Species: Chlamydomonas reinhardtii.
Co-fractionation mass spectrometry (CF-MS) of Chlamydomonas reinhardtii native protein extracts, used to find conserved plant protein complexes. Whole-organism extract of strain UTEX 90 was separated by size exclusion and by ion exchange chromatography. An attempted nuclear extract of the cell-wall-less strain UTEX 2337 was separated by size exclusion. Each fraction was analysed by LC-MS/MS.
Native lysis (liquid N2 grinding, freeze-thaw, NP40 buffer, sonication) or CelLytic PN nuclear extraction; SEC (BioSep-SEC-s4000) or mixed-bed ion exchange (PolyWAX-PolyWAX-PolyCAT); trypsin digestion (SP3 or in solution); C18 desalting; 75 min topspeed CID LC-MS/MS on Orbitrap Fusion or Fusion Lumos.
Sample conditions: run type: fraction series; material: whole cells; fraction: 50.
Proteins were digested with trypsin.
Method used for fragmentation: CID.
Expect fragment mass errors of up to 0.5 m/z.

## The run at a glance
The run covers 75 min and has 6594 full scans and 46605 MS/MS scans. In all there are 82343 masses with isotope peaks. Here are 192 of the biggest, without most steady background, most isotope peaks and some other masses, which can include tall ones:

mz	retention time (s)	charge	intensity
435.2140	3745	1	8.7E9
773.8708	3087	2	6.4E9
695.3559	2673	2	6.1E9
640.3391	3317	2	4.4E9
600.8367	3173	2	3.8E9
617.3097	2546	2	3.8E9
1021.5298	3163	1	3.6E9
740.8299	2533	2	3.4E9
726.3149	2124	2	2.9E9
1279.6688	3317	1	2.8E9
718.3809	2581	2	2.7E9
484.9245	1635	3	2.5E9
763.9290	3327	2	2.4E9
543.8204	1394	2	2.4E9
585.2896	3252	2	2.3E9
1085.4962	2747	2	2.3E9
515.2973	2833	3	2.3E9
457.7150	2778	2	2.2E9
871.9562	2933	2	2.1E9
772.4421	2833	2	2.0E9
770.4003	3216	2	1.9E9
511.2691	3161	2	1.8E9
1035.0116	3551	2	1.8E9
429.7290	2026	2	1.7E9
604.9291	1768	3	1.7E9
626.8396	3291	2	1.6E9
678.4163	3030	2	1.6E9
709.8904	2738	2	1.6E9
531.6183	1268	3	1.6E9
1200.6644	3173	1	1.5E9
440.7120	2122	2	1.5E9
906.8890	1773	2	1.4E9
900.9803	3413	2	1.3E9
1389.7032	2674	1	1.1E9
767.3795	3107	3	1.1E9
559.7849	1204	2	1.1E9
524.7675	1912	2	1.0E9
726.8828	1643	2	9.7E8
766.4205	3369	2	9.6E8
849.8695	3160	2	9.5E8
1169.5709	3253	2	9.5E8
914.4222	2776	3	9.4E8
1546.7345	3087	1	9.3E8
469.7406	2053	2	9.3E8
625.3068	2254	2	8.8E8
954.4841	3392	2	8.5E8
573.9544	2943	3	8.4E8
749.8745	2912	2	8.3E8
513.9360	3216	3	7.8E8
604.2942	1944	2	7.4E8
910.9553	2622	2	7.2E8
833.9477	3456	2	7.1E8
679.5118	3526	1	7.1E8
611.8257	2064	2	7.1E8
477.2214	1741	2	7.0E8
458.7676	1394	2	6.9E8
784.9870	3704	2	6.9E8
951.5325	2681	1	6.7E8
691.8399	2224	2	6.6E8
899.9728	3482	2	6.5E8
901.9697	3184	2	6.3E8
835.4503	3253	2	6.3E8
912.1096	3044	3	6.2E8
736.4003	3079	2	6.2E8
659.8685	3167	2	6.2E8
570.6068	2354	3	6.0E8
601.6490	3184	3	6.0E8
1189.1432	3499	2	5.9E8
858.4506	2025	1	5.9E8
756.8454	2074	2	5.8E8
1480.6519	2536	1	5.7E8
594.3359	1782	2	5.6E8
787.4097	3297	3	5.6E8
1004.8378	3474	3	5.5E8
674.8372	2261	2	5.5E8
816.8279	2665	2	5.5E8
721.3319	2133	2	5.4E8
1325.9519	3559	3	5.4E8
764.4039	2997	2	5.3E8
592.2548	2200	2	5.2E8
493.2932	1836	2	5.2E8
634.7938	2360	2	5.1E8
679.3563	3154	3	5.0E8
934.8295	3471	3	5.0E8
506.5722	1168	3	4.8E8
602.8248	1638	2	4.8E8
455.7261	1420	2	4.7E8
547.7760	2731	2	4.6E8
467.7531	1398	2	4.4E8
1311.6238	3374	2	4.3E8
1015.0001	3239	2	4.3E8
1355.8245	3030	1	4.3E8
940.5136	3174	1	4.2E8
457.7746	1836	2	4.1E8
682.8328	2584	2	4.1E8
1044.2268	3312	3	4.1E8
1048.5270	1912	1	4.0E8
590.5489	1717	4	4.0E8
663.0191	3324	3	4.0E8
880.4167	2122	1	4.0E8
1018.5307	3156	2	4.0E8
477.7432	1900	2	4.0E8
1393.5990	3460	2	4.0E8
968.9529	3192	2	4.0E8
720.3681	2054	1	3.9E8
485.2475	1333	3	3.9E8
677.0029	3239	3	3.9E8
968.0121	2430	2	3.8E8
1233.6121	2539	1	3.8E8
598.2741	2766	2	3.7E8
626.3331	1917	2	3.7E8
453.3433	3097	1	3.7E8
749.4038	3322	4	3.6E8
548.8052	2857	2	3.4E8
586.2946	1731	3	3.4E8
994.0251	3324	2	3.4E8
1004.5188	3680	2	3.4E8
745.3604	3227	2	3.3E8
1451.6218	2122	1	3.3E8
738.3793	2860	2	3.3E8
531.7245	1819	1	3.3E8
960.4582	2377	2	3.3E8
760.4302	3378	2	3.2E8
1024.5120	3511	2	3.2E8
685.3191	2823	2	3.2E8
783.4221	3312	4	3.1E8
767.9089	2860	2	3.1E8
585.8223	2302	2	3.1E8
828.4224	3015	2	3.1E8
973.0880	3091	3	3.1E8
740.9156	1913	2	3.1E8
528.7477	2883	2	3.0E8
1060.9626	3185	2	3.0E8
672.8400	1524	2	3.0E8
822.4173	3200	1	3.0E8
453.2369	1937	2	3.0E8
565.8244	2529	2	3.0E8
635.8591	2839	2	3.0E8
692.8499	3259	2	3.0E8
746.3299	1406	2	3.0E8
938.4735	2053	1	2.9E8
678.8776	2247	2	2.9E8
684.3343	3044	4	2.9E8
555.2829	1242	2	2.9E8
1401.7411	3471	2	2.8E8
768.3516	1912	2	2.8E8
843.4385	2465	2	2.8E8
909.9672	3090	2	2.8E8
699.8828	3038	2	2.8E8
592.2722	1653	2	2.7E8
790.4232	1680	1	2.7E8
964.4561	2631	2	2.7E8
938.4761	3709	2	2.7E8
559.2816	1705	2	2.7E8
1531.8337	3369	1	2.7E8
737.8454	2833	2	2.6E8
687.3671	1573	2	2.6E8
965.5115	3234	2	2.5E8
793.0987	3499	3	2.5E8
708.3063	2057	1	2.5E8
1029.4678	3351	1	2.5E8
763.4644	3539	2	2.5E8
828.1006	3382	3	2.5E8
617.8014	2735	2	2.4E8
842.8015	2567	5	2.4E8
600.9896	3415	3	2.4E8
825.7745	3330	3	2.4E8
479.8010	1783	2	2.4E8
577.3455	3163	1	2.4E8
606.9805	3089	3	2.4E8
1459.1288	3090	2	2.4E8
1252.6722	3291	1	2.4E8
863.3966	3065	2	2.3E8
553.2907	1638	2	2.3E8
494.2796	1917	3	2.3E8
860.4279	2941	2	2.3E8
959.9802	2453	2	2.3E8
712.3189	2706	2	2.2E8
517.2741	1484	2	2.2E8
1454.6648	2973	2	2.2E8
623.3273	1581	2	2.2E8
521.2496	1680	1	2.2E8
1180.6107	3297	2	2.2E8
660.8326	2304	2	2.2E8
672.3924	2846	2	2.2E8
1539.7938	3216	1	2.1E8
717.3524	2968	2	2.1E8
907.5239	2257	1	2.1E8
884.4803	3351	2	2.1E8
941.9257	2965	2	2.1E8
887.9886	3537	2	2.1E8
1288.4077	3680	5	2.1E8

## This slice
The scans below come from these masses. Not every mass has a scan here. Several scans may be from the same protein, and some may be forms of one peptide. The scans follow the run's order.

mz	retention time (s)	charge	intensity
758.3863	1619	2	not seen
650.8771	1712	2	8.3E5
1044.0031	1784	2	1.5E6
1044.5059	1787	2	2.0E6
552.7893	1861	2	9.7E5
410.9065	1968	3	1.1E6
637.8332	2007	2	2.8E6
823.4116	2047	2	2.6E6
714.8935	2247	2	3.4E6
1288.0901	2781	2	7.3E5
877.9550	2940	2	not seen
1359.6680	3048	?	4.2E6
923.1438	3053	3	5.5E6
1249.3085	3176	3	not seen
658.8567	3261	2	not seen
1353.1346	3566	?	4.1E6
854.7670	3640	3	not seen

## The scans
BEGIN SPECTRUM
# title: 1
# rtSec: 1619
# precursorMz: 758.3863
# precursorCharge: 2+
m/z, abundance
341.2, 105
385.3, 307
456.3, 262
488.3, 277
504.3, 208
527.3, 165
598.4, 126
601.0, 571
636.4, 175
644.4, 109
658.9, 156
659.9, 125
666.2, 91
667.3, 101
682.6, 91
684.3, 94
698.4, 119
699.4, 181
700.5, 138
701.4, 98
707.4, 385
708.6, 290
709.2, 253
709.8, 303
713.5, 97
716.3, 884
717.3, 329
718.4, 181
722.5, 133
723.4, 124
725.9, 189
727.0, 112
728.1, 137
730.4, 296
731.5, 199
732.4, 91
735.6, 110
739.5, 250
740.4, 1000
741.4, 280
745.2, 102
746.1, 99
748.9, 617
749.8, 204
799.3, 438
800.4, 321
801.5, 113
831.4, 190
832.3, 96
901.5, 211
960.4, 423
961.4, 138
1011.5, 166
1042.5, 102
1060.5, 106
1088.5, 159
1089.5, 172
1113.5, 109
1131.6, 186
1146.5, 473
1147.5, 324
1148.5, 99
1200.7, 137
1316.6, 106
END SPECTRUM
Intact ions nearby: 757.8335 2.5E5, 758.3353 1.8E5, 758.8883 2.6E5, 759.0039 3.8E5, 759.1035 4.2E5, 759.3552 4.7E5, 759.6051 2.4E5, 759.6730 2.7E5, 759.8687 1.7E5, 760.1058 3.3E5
Rank 1: EDAPTTTTTAAAPLR, probability 99%
From: GRIP domain-containing protein (CHLRE_05g236050v5, A0A2K3DSS4)
Fragment ions: 385.3 y3; 456.3 y4; 527.3 y5; 598.4 y6; 601.0 y12++; 636.4 y13++; 698.4 b7-H2O; 699.4 y7; 716.3 b7; 717.3 b7 iso1; 748.9 prec-H2O++; 799.3 b8-H2O; 901.5 y9; 1042.5 b11-H2O; 1060.5 b11; 1113.5 b12-H2O; 1131.6 b12; 1200.7 y12

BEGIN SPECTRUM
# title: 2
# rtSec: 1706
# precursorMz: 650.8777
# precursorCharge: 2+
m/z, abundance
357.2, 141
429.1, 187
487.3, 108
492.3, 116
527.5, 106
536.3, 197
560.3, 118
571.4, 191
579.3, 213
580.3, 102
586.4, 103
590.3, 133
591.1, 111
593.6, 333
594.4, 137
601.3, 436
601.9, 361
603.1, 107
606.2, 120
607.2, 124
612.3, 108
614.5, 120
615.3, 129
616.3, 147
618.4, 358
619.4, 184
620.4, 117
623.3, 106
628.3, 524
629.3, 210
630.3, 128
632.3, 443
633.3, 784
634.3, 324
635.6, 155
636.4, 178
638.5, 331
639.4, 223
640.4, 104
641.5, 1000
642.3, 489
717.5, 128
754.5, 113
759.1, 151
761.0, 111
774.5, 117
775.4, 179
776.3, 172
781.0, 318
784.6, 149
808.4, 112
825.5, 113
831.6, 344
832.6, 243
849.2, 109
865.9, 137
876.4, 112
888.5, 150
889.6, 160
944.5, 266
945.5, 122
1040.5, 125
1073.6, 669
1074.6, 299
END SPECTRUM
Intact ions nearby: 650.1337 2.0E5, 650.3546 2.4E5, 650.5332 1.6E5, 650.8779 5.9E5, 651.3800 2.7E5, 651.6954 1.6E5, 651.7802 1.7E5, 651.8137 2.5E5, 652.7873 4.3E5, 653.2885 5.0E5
Rank 1: VKELNTELNLK, probability 99%
From: GRIP domain-containing protein (CHLRE_05g236050v5, A0A2K3DSS4)
Fragment ions: 357.2 b3; 487.3 y4; 601.3 y10++; 616.3 y5; 641.5 prec-H2O++; 717.5 y6; 831.6 y7; 944.5 y8; 945.5 y8 iso1; 1073.6 y9; 1074.6 y9 iso1

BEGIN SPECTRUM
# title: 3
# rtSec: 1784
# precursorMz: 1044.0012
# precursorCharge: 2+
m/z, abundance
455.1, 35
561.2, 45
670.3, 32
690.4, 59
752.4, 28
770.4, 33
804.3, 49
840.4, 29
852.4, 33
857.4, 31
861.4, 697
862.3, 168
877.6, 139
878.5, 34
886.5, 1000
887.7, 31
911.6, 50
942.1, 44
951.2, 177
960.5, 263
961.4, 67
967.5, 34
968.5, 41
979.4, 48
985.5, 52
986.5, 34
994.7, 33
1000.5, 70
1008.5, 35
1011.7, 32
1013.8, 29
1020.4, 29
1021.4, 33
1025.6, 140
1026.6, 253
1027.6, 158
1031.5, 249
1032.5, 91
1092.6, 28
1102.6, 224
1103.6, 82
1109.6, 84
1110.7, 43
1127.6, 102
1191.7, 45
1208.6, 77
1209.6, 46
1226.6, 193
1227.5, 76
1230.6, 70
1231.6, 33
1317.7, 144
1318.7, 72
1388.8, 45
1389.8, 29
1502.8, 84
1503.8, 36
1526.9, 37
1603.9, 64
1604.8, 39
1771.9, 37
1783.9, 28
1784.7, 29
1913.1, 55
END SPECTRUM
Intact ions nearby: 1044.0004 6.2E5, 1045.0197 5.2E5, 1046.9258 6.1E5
Rank 1: SVEPATNASQAAVGNESAVER, probability 99%
From: GRIP domain-containing protein (CHLRE_05g236050v5, A0A2K3DSS4)
Fragment ions: 561.2 y5; 690.4 y6; 752.4 b8-H2O; 770.4 b8; 804.3 y7; 840.4 b9-NH3; 857.4 b9; 861.4 y8; 862.3 y8 iso1; 877.6 y18-H2O++; 886.5 y18++; 951.2 y19++; 960.5 y9; 961.4 y9 iso1; 967.5 b10-H2O; 968.5 b10-NH3; 985.5 b10; 986.5 b10 iso1; 1000.5 y20++; 1031.5 y10; 1032.5 y10 iso1; 1102.6 y11; 1103.6 y11 iso1; 1109.6 b12-H2O; 1127.6 b12; 1208.6 b13-H2O; 1226.6 b13; 1227.5 b13 iso1; 1230.6 y12; 1231.6 y12 iso1; 1317.7 y13; 1318.7 y13 iso1; 1388.8 y14; 1389.8 y14 iso1; 1502.8 y15; 1503.8 y15 iso1; 1526.9 b16; 1603.9 y16; 1604.8 y16 iso1; 1771.9 y18; 1783.9 b19; 1784.7 b19 iso1

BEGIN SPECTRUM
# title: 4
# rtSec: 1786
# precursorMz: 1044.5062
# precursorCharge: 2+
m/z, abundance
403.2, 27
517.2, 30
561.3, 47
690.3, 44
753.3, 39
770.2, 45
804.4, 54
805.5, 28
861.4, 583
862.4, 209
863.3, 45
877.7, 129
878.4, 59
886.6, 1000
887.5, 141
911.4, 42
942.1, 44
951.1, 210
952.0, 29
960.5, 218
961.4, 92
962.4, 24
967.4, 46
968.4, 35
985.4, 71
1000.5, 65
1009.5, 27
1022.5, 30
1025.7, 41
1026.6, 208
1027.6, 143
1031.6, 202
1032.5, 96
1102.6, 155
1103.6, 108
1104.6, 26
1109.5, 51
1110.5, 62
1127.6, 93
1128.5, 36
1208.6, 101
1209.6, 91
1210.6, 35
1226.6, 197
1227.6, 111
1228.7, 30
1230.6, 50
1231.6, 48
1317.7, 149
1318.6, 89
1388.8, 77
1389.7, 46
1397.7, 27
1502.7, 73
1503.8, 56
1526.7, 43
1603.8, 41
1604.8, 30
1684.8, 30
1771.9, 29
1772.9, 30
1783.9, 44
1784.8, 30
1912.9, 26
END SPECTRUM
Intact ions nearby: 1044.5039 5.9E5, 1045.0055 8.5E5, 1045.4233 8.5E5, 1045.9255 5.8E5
Rank 1: SVEPATNASQAAVGNESAVER with an M+1 precursor, probability 99%
From: GRIP domain-containing protein (CHLRE_05g236050v5, A0A2K3DSS4)
Fragment ions: 403.2 y3; 561.3 y5; 690.3 y6; 753.3 b8-NH3; 804.4 y7; 805.5 y7 iso1; 861.4 y8; 862.4 y8 iso1; 877.7 y18-H2O++; 886.6 y18++; 951.1 y19++; 960.5 y9; 961.4 y9 iso1; 967.4 b10-H2O; 985.4 b10; 1000.5 y20++; 1031.6 y10; 1032.5 y10 iso1; 1102.6 y11; 1103.6 y11 iso1; 1109.5 b12-H2O; 1110.5 b12-NH3; 1127.6 b12; 1128.5 b12 iso1; 1208.6 b13-H2O; 1226.6 b13; 1227.6 b13 iso1; 1230.6 y12; 1231.6 y12 iso1; 1317.7 y13; 1318.6 y13 iso1; 1388.8 y14; 1389.7 y14 iso1; 1397.7 b15; 1502.7 y15; 1503.8 y15 iso1; 1526.7 b16; 1603.8 y16; 1604.8 y16 iso1; 1684.8 b18; 1771.9 y18; 1772.9 y18 iso1; 1783.9 b19; 1784.8 b19 iso1; 1912.9 b20

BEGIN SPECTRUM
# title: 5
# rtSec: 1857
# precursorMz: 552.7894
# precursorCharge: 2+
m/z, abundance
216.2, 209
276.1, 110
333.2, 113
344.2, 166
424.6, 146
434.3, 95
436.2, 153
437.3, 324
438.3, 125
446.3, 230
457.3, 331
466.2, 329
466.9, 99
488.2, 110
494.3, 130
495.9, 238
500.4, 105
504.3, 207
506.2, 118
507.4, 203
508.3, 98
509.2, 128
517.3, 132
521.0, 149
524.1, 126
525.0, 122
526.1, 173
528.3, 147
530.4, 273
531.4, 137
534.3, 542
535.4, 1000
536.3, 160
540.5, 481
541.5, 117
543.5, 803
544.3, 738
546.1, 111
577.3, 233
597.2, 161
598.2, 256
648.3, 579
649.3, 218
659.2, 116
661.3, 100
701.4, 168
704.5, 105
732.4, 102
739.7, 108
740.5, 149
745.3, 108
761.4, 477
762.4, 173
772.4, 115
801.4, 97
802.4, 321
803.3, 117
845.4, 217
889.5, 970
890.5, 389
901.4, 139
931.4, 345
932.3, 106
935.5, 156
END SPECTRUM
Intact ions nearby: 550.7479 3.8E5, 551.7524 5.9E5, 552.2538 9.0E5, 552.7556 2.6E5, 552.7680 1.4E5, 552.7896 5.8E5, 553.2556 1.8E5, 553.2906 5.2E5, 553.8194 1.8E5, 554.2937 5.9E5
Rank 1: SQQIAMLEGK, probability 99%
From: GRIP domain-containing protein (CHLRE_05g236050v5, A0A2K3DSS4)
Fragment ions: 216.2 b2; 333.2 y3; 344.2 b3; 446.3 y4; 457.3 b4; 509.2 y9++; 528.3 b5; 543.5 prec-H2O++; 577.3 y5; 648.3 y6; 649.3 y6 iso1; 659.2 b6; 761.4 y7; 762.4 y7 iso1; 772.4 b7; 889.5 y8; 890.5 y8 iso1; 901.4 b8

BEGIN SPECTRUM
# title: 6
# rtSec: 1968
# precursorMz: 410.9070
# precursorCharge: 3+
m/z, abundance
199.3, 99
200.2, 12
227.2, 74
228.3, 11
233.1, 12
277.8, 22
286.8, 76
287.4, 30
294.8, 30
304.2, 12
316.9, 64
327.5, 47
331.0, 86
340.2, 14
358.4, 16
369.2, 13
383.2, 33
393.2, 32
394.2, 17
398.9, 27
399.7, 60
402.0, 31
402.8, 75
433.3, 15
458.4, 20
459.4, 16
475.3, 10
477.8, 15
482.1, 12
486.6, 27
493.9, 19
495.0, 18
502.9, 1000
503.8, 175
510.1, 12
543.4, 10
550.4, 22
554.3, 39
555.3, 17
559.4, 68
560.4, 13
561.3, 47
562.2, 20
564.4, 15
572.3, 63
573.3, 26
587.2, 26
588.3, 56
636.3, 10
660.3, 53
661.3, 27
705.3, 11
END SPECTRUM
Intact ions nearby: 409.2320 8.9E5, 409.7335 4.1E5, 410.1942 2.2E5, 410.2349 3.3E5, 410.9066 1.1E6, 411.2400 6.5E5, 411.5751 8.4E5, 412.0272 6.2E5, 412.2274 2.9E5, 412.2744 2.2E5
Rank 1: LISSDIADLKR, probability 30%
From: GRIP domain-containing protein (CHLRE_05g236050v5, A0A2K3DSS4), if the peptide is right
Fragment ions: 199.3 a2; 227.2 b2; 383.2 b4-H2O; 502.9 y9++; 559.4 y10++

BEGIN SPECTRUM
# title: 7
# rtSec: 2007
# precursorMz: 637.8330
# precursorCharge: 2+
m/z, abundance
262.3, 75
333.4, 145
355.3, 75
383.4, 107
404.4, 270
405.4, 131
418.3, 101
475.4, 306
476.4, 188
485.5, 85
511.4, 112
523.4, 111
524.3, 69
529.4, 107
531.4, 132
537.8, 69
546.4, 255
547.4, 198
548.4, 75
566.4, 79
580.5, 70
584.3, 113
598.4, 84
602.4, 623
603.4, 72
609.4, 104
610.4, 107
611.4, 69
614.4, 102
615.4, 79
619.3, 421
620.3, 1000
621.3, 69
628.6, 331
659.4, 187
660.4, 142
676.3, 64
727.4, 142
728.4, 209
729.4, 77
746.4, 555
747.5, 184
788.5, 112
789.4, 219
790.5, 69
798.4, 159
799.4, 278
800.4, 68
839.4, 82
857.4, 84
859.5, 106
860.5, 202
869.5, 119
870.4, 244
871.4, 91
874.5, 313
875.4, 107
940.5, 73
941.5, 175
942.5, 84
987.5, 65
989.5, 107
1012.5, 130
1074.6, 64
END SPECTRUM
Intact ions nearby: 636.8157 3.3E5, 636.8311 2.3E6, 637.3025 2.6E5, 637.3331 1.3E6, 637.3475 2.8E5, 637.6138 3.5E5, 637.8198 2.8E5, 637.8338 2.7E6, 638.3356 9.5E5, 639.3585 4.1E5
Rank 1: EASLQSQLEAAK, probability 99%
From: GRIP domain-containing protein (CHLRE_05g236050v5, A0A2K3DSS4)
Fragment ions: 418.3 y4; 511.4 b5-H2O; 529.4 b5; 531.4 y5; 537.8 y10++; 598.4 b6-H2O; 628.6 prec-H2O++; 659.4 y6; 727.4 b7-NH3; 728.4 y7-H2O; 746.4 y7; 747.5 y7 iso1; 839.4 b8-H2O; 857.4 b8; 874.5 y8; 875.4 y8 iso1; 987.5 y9; 1074.6 y10

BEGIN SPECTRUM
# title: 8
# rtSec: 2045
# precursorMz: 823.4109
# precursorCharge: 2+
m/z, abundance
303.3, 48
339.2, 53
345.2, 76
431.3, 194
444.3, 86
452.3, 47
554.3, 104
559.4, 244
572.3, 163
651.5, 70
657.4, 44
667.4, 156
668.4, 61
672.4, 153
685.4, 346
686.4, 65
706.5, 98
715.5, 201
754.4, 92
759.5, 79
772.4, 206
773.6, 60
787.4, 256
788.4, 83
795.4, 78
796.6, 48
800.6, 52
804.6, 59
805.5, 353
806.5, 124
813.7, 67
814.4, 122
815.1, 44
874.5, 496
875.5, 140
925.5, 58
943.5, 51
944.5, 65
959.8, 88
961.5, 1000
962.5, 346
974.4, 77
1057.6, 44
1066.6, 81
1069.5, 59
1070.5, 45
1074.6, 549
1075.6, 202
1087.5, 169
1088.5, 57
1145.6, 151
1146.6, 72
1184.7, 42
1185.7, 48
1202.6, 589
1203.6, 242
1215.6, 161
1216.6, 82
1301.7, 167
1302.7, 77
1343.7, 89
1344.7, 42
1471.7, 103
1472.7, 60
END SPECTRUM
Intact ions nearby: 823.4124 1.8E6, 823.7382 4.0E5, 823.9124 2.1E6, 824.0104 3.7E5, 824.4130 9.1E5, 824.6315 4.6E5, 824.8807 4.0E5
Rank 1: SEQVGALSSDLQQQR, probability 99%
From: GRIP domain-containing protein (CHLRE_05g236050v5, A0A2K3DSS4)
Fragment ions: 303.3 y2; 345.2 b3; 431.3 y3; 444.3 b4; 554.3 b6-H2O; 559.4 y4; 572.3 b6; 651.5 y12++; 657.4 a7; 667.4 b7-H2O; 672.4 y5; 685.4 b7; 686.4 b7 iso1; 706.5 y13-H2O++; 715.5 y13++; 754.4 b8-H2O; 772.4 b8; 773.6 b8 iso1; 787.4 y6; 788.4 y6 iso1; 814.4 prec-H2O++; 874.5 y7; 875.5 y7 iso1; 943.5 y8-H2O; 944.5 y8-NH3; 961.5 y8; 962.5 y8 iso1; 974.4 b10; 1057.6 y9-NH3; 1069.5 b11-H2O; 1074.6 y9; 1075.6 y9 iso1; 1087.5 b11; 1088.5 b11 iso1; 1145.6 y10; 1146.6 y10 iso1; 1184.7 y11-H2O; 1185.7 y11-NH3; 1202.6 y11; 1203.6 y11 iso1; 1215.6 b12; 1216.6 b12 iso1; 1301.7 y12; 1302.7 y12 iso1; 1343.7 b13; 1344.7 b13 iso1; 1471.7 b14; 1472.7 b14 iso1

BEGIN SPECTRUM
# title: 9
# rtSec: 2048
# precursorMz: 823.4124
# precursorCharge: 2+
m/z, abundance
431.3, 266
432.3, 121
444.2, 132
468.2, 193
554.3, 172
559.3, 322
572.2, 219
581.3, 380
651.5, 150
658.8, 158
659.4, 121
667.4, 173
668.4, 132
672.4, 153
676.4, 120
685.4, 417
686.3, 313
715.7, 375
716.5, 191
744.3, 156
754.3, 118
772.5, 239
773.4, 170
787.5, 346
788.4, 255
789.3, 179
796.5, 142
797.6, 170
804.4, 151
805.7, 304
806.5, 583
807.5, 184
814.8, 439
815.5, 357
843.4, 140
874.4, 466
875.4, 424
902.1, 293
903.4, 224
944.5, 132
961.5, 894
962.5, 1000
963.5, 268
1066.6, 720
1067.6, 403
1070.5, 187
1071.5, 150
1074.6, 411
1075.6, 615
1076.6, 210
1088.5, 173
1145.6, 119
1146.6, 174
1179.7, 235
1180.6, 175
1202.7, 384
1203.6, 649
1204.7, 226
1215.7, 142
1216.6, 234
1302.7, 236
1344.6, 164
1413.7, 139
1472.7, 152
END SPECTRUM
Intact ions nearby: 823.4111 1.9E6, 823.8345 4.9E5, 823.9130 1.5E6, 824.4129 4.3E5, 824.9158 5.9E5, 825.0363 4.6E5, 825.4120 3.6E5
The same precursor as scan 8 and at about the same time. The peaks in common include scan 8's y6, y7, y8, y9, y10, y11, y12++ and y13++.
Rank 1: SEQVGALSSDLQQQR, probability 99%
From: GRIP domain-containing protein (CHLRE_05g236050v5, A0A2K3DSS4)
Fragment ions: 431.3 y3; 444.2 b4; 554.3 b6-H2O; 559.3 y4; 572.2 b6; 651.5 y12++; 667.4 b7-H2O; 672.4 y5; 685.4 b7; 715.7 y13++; 754.3 b8-H2O; 772.5 b8; 787.5 y6; 814.8 prec-H2O++; 874.4 y7; 944.5 y8-NH3; 961.5 y8; 1070.5 b11-NH3; 1071.5 b11-NH3 iso1; 1074.6 y9; 1145.6 y10; 1202.7 y11; 1215.7 b12

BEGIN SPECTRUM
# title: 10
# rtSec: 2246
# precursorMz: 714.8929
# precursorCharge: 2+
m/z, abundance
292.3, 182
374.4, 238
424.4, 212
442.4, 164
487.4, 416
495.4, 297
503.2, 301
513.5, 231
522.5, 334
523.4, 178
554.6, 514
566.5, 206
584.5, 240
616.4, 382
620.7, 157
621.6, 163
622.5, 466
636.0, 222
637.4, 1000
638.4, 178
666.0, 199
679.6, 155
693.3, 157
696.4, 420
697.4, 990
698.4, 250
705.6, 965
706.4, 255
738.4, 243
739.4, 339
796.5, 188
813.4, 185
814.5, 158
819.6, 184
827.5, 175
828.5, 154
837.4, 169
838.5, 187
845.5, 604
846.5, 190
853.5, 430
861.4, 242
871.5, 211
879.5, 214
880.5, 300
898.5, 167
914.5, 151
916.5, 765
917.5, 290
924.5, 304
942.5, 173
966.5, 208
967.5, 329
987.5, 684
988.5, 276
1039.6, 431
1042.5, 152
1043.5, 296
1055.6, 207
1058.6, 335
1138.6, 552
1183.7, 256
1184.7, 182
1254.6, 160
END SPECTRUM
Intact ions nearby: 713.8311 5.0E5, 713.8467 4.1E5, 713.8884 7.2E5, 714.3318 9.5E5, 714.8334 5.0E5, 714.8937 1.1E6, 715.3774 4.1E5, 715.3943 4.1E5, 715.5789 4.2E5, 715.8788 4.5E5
Rank 1: VASLAAAQTELQAR, probability 99%
From: GRIP domain-containing protein (CHLRE_05g236050v5, A0A2K3DSS4)
Fragment ions: 374.4 y3; 442.4 b5; 487.4 y4; 495.4 b6-H2O; 584.5 b7; 616.4 y5; 705.6 prec-H2O++; 796.5 b9-NH3; 813.4 b9; 827.5 y7-H2O; 845.5 y7; 846.5 y7 iso1; 898.5 y8-H2O; 914.5 a10; 916.5 y8; 917.5 y8 iso1; 924.5 b10-H2O; 942.5 b10; 987.5 y9; 988.5 y9 iso1; 1055.6 b11; 1058.6 y10; 1183.7 b12; 1184.7 b12 iso1; 1254.6 b13

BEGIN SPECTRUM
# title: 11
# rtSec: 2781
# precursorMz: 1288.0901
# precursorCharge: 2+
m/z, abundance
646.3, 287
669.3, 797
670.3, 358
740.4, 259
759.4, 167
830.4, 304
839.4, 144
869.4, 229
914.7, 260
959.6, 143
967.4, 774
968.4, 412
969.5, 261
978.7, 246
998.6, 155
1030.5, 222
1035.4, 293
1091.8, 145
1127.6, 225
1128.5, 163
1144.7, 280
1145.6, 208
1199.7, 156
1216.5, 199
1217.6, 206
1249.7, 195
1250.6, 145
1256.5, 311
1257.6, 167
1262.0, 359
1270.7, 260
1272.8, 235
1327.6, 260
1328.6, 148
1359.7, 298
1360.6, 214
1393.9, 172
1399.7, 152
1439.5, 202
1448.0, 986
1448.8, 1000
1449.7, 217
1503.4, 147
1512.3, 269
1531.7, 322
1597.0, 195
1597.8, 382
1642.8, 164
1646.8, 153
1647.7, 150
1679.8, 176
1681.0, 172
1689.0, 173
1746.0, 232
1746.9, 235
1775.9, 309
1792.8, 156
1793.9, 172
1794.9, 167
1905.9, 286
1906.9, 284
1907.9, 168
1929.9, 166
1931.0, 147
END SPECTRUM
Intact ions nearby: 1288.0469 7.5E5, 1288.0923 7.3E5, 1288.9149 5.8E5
Rank 1: GVQATITEEDGDSGANAEALAEAEAR, probability 99%
From: GRIP domain-containing protein (CHLRE_05g236050v5, A0A2K3DSS4)
Fragment ions: 646.3 y6; 759.4 y7; 830.4 y8; 959.6 y9; 1030.5 y10; 1127.6 y11-NH3; 1128.5 y11-NH3 iso1; 1144.7 y11; 1145.6 y11 iso1; 1216.5 b12; 1359.7 y14; 1531.7 y16; 1646.8 y17; 1647.7 y17 iso1; 1775.9 y18; 1929.9 b20; 1931.0 b20 iso1

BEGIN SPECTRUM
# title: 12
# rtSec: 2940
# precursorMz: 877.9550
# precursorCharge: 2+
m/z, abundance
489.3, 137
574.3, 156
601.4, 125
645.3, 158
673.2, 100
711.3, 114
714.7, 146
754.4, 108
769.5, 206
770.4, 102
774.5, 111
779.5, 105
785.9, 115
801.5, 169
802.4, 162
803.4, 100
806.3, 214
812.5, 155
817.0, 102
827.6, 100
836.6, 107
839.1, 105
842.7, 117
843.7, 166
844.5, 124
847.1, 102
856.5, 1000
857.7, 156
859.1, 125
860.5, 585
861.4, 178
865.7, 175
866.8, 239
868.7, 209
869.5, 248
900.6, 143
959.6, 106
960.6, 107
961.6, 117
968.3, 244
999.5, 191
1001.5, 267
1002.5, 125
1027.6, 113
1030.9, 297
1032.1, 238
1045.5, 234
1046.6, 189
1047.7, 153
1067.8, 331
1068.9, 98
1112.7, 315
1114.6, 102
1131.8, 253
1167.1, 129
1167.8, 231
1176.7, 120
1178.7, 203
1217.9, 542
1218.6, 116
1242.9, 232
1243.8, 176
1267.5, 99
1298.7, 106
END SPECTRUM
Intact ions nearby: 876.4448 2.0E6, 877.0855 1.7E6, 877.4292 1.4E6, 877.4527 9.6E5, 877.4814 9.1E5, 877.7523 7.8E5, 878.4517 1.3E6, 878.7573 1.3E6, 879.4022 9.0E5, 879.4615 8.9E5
Rank 1: AQQLEALQAQLDEAAR, probability 45%
From: GRIP domain-containing protein (CHLRE_05g236050v5, A0A2K3DSS4), if the peptide is right
Fragment ions: 754.4 b7; 856.5 y8-NH3; 1001.5 y9; 1002.5 y9 iso1; 1114.6 y10; 1176.7 b11-H2O

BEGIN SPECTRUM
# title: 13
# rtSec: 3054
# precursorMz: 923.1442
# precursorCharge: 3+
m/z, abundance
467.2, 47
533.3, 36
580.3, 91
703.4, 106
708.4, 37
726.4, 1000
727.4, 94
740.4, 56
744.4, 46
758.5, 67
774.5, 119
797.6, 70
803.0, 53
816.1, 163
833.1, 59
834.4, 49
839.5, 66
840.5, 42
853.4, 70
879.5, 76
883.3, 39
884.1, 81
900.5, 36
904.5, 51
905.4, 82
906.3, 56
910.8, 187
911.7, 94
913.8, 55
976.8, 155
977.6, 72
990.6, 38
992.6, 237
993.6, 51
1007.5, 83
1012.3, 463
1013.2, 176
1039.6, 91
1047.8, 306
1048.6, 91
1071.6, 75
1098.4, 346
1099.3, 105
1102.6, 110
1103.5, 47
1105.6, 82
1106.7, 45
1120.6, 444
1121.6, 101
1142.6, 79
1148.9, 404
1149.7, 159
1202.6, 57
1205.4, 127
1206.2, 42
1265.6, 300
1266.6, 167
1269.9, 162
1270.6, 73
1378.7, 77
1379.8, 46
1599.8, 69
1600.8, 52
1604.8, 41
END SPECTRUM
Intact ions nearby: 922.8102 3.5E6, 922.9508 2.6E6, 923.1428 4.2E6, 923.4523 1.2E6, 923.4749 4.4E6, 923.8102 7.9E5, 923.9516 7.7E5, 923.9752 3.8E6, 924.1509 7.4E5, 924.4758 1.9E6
Rank 1: VEELTTAADATAALQEQALAVHTGEVK with an M+1 precursor, probability 90%
From: GRIP domain-containing protein (CHLRE_05g236050v5, A0A2K3DSS4)
Fragment ions: 533.3 y5; 726.4 b7-H2O or y22-H2O+++; 744.4 b7; 833.1 y16++; 883.3 y17++; 976.8 y19++; 990.6 b20-H2O++; 1007.5 y10-NH3; 1012.3 y20++; 1047.8 y21++; 1098.4 y22++; 1102.6 b11; 1103.5 b11 iso1; 1148.9 y23++; 1205.4 y24++; 1269.9 y25++

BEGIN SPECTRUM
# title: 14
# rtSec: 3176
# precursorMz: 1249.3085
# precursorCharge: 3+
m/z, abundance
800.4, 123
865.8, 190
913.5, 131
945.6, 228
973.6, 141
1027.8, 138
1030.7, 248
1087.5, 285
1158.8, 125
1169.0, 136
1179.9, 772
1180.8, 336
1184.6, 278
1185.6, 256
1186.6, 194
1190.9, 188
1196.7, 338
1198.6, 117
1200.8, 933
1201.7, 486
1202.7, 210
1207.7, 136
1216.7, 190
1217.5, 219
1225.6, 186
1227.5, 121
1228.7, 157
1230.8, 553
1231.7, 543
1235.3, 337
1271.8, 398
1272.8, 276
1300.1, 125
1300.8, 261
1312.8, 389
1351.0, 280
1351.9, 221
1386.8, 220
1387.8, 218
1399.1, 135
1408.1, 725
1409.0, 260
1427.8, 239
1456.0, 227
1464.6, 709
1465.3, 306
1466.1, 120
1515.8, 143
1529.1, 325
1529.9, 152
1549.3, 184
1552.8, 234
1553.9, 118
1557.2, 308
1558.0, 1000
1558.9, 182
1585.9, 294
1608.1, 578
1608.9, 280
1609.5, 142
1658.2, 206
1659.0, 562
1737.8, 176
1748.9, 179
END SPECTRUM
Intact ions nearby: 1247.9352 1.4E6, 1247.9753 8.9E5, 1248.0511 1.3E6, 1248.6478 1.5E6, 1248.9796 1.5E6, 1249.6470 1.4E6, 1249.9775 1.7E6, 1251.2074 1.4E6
Rank 1: ASLGTTTGELNTLQGQLDTLSKEDAPTTTTTAAAPLR with an M+1 precursor, probability 55%; alternatively ASLGTTTGELN[Deamidated]TLQGQLDTLSKEDAPTTTTTAAAPLR, probability 20%; alternatively ASLGTTTGELNTLQGQ[Deamidated]LDTLSKEDAPTTTTTAAAPLR, probability 15%; alternatively ASLGTTTGELNTLQ[Deamidated]GQLDTLSKEDAPTTTTTAAAPLR, probability 5%
From: GRIP domain-containing protein (CHLRE_05g236050v5, A0A2K3DSS4)
Fragment ions (top candidate): 800.4 y8; 913.5 b10-H2O or y18-H2O++; 1030.7 y20++; 1087.5 y21++; 1158.8 y34+++; 1179.9 y23++; 1196.7 y35+++; 1200.8 y12; 1201.7 y12 iso1; 1225.6 y36+++; 1228.7 b24-H2O++; 1271.8 y13; 1272.8 y13 iso1; 1300.1 y25++; 1312.8 b26-H2O++; 1351.0 y26++; 1386.8 y14; 1408.1 y27++; 1427.8 b15-NH3; 1464.6 y28++; 1515.8 y15; 1529.1 y29++; 1557.2 y30++; 1608.1 y31++; 1737.8 y34++

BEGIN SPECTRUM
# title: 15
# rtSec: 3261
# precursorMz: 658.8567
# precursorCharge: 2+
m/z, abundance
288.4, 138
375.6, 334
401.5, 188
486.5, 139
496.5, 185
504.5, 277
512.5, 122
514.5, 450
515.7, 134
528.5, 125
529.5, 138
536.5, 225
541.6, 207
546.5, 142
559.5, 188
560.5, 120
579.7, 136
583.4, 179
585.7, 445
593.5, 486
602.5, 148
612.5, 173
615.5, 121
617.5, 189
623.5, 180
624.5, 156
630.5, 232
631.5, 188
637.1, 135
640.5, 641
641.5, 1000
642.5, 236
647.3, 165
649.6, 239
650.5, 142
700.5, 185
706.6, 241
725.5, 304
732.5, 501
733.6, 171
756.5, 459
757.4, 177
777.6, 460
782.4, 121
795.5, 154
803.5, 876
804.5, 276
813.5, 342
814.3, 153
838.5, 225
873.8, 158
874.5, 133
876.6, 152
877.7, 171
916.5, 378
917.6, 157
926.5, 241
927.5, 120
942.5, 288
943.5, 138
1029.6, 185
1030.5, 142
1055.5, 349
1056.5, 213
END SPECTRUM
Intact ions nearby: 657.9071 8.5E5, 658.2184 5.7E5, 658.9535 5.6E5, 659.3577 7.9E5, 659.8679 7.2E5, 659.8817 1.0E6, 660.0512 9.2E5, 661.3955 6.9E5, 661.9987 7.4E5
Rank 1: SAELLADLESLR, probability 99%
From: GRIP domain-containing protein (CHLRE_05g236050v5, A0A2K3DSS4)
Fragment ions: 288.4 y2 or b3; 375.6 y3; 401.5 b4; 496.5 b5-H2O; 504.5 y4; 514.5 b5; 515.7 b5 iso1; 585.7 b6; 615.5 y11++; 617.5 y5; 700.5 b7; 732.5 y6; 733.6 y6 iso1; 795.5 b8-H2O; 803.5 y7; 804.5 y7 iso1; 813.5 b8; 814.3 b8 iso1; 916.5 y8; 917.6 y8 iso1; 942.5 b9; 943.5 b9 iso1; 1029.6 y9 or b10

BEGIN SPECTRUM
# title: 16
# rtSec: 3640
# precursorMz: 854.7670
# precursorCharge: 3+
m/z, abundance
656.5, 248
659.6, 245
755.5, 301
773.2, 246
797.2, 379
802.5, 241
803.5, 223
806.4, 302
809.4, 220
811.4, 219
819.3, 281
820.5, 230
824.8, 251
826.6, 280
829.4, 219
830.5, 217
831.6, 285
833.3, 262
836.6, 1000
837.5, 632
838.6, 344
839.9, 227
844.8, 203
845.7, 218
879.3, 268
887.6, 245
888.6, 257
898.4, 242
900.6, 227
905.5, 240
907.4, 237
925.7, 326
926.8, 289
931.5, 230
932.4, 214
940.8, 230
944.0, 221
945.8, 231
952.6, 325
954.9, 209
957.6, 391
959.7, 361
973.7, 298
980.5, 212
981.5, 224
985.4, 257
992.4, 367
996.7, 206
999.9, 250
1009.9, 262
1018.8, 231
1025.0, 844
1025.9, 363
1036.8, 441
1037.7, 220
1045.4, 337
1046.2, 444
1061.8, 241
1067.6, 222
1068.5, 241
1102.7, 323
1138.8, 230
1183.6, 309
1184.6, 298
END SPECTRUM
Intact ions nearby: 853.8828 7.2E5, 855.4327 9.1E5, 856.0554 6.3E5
Rank 1: NLLFEGPQAAEVEATDAFSVLANR, probability 90%
From: GRIP domain-containing protein (CHLRE_05g236050v5, A0A2K3DSS4)
Fragment ions: 797.2 y15++; 806.4 y7; 879.3 b17++; 952.6 b18++; 973.7 y19++; 992.4 y9; 1045.4 b20++

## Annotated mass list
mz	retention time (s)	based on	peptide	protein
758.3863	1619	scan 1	EDAPTTTTTAAAPLR	GRIP domain-containing protein (A0A2K3DSS4)
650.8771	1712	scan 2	VKELNTELNLK	GRIP domain-containing protein (A0A2K3DSS4)
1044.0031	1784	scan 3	SVEPATNASQAAVGNESAVER	GRIP domain-containing protein (A0A2K3DSS4)
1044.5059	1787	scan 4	SVEPATNASQAAVGNESAVER with an M+1 precursor	GRIP domain-containing protein (A0A2K3DSS4)
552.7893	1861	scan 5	SQQIAMLEGK	GRIP domain-containing protein (A0A2K3DSS4)
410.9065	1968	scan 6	LISSDIADLKR (only a guess)	GRIP domain-containing protein (A0A2K3DSS4), if the peptide is right
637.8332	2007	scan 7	EASLQSQLEAAK	GRIP domain-containing protein (A0A2K3DSS4)
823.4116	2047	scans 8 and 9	SEQVGALSSDLQQQR	GRIP domain-containing protein (A0A2K3DSS4)
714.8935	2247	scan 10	VASLAAAQTELQAR	GRIP domain-containing protein (A0A2K3DSS4)
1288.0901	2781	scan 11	GVQATITEEDGDSGANAEALAEAEAR	GRIP domain-containing protein (A0A2K3DSS4)
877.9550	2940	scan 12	AQQLEALQAQLDEAAR (only a guess)	GRIP domain-containing protein (A0A2K3DSS4), if the peptide is right
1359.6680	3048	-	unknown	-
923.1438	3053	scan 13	VEELTTAADATAALQEQALAVHTGEVK with an M+1 precursor	GRIP domain-containing protein (A0A2K3DSS4)
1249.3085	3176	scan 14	ASLGTTTGELNTLQGQLDTLSKEDAPTTTTTAAAPLR with an M+1 precursor (uncertain)	GRIP domain-containing protein (A0A2K3DSS4)
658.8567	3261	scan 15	SAELLADLESLR	GRIP domain-containing protein (A0A2K3DSS4)
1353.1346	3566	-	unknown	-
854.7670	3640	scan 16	NLLFEGPQAAEVEATDAFSVLANR	GRIP domain-containing protein (A0A2K3DSS4)

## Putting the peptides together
- Scans 1, 2, 3, 4, 5, 7, 8, 9, 10, 11, 13, 14, 15 and 16: 12 peptides of GRIP domain-containing protein (CHLRE_05g236050v5, A0A2K3DSS4). These scans cover residues 239-264, 322-342, 469-505, 696-719, 869-889, 1056-1070, 1172-1183, 1274-1300, 1306-1317 and 1320-1333 of its 4754 residues. Scans 6 and 12 may belong here too.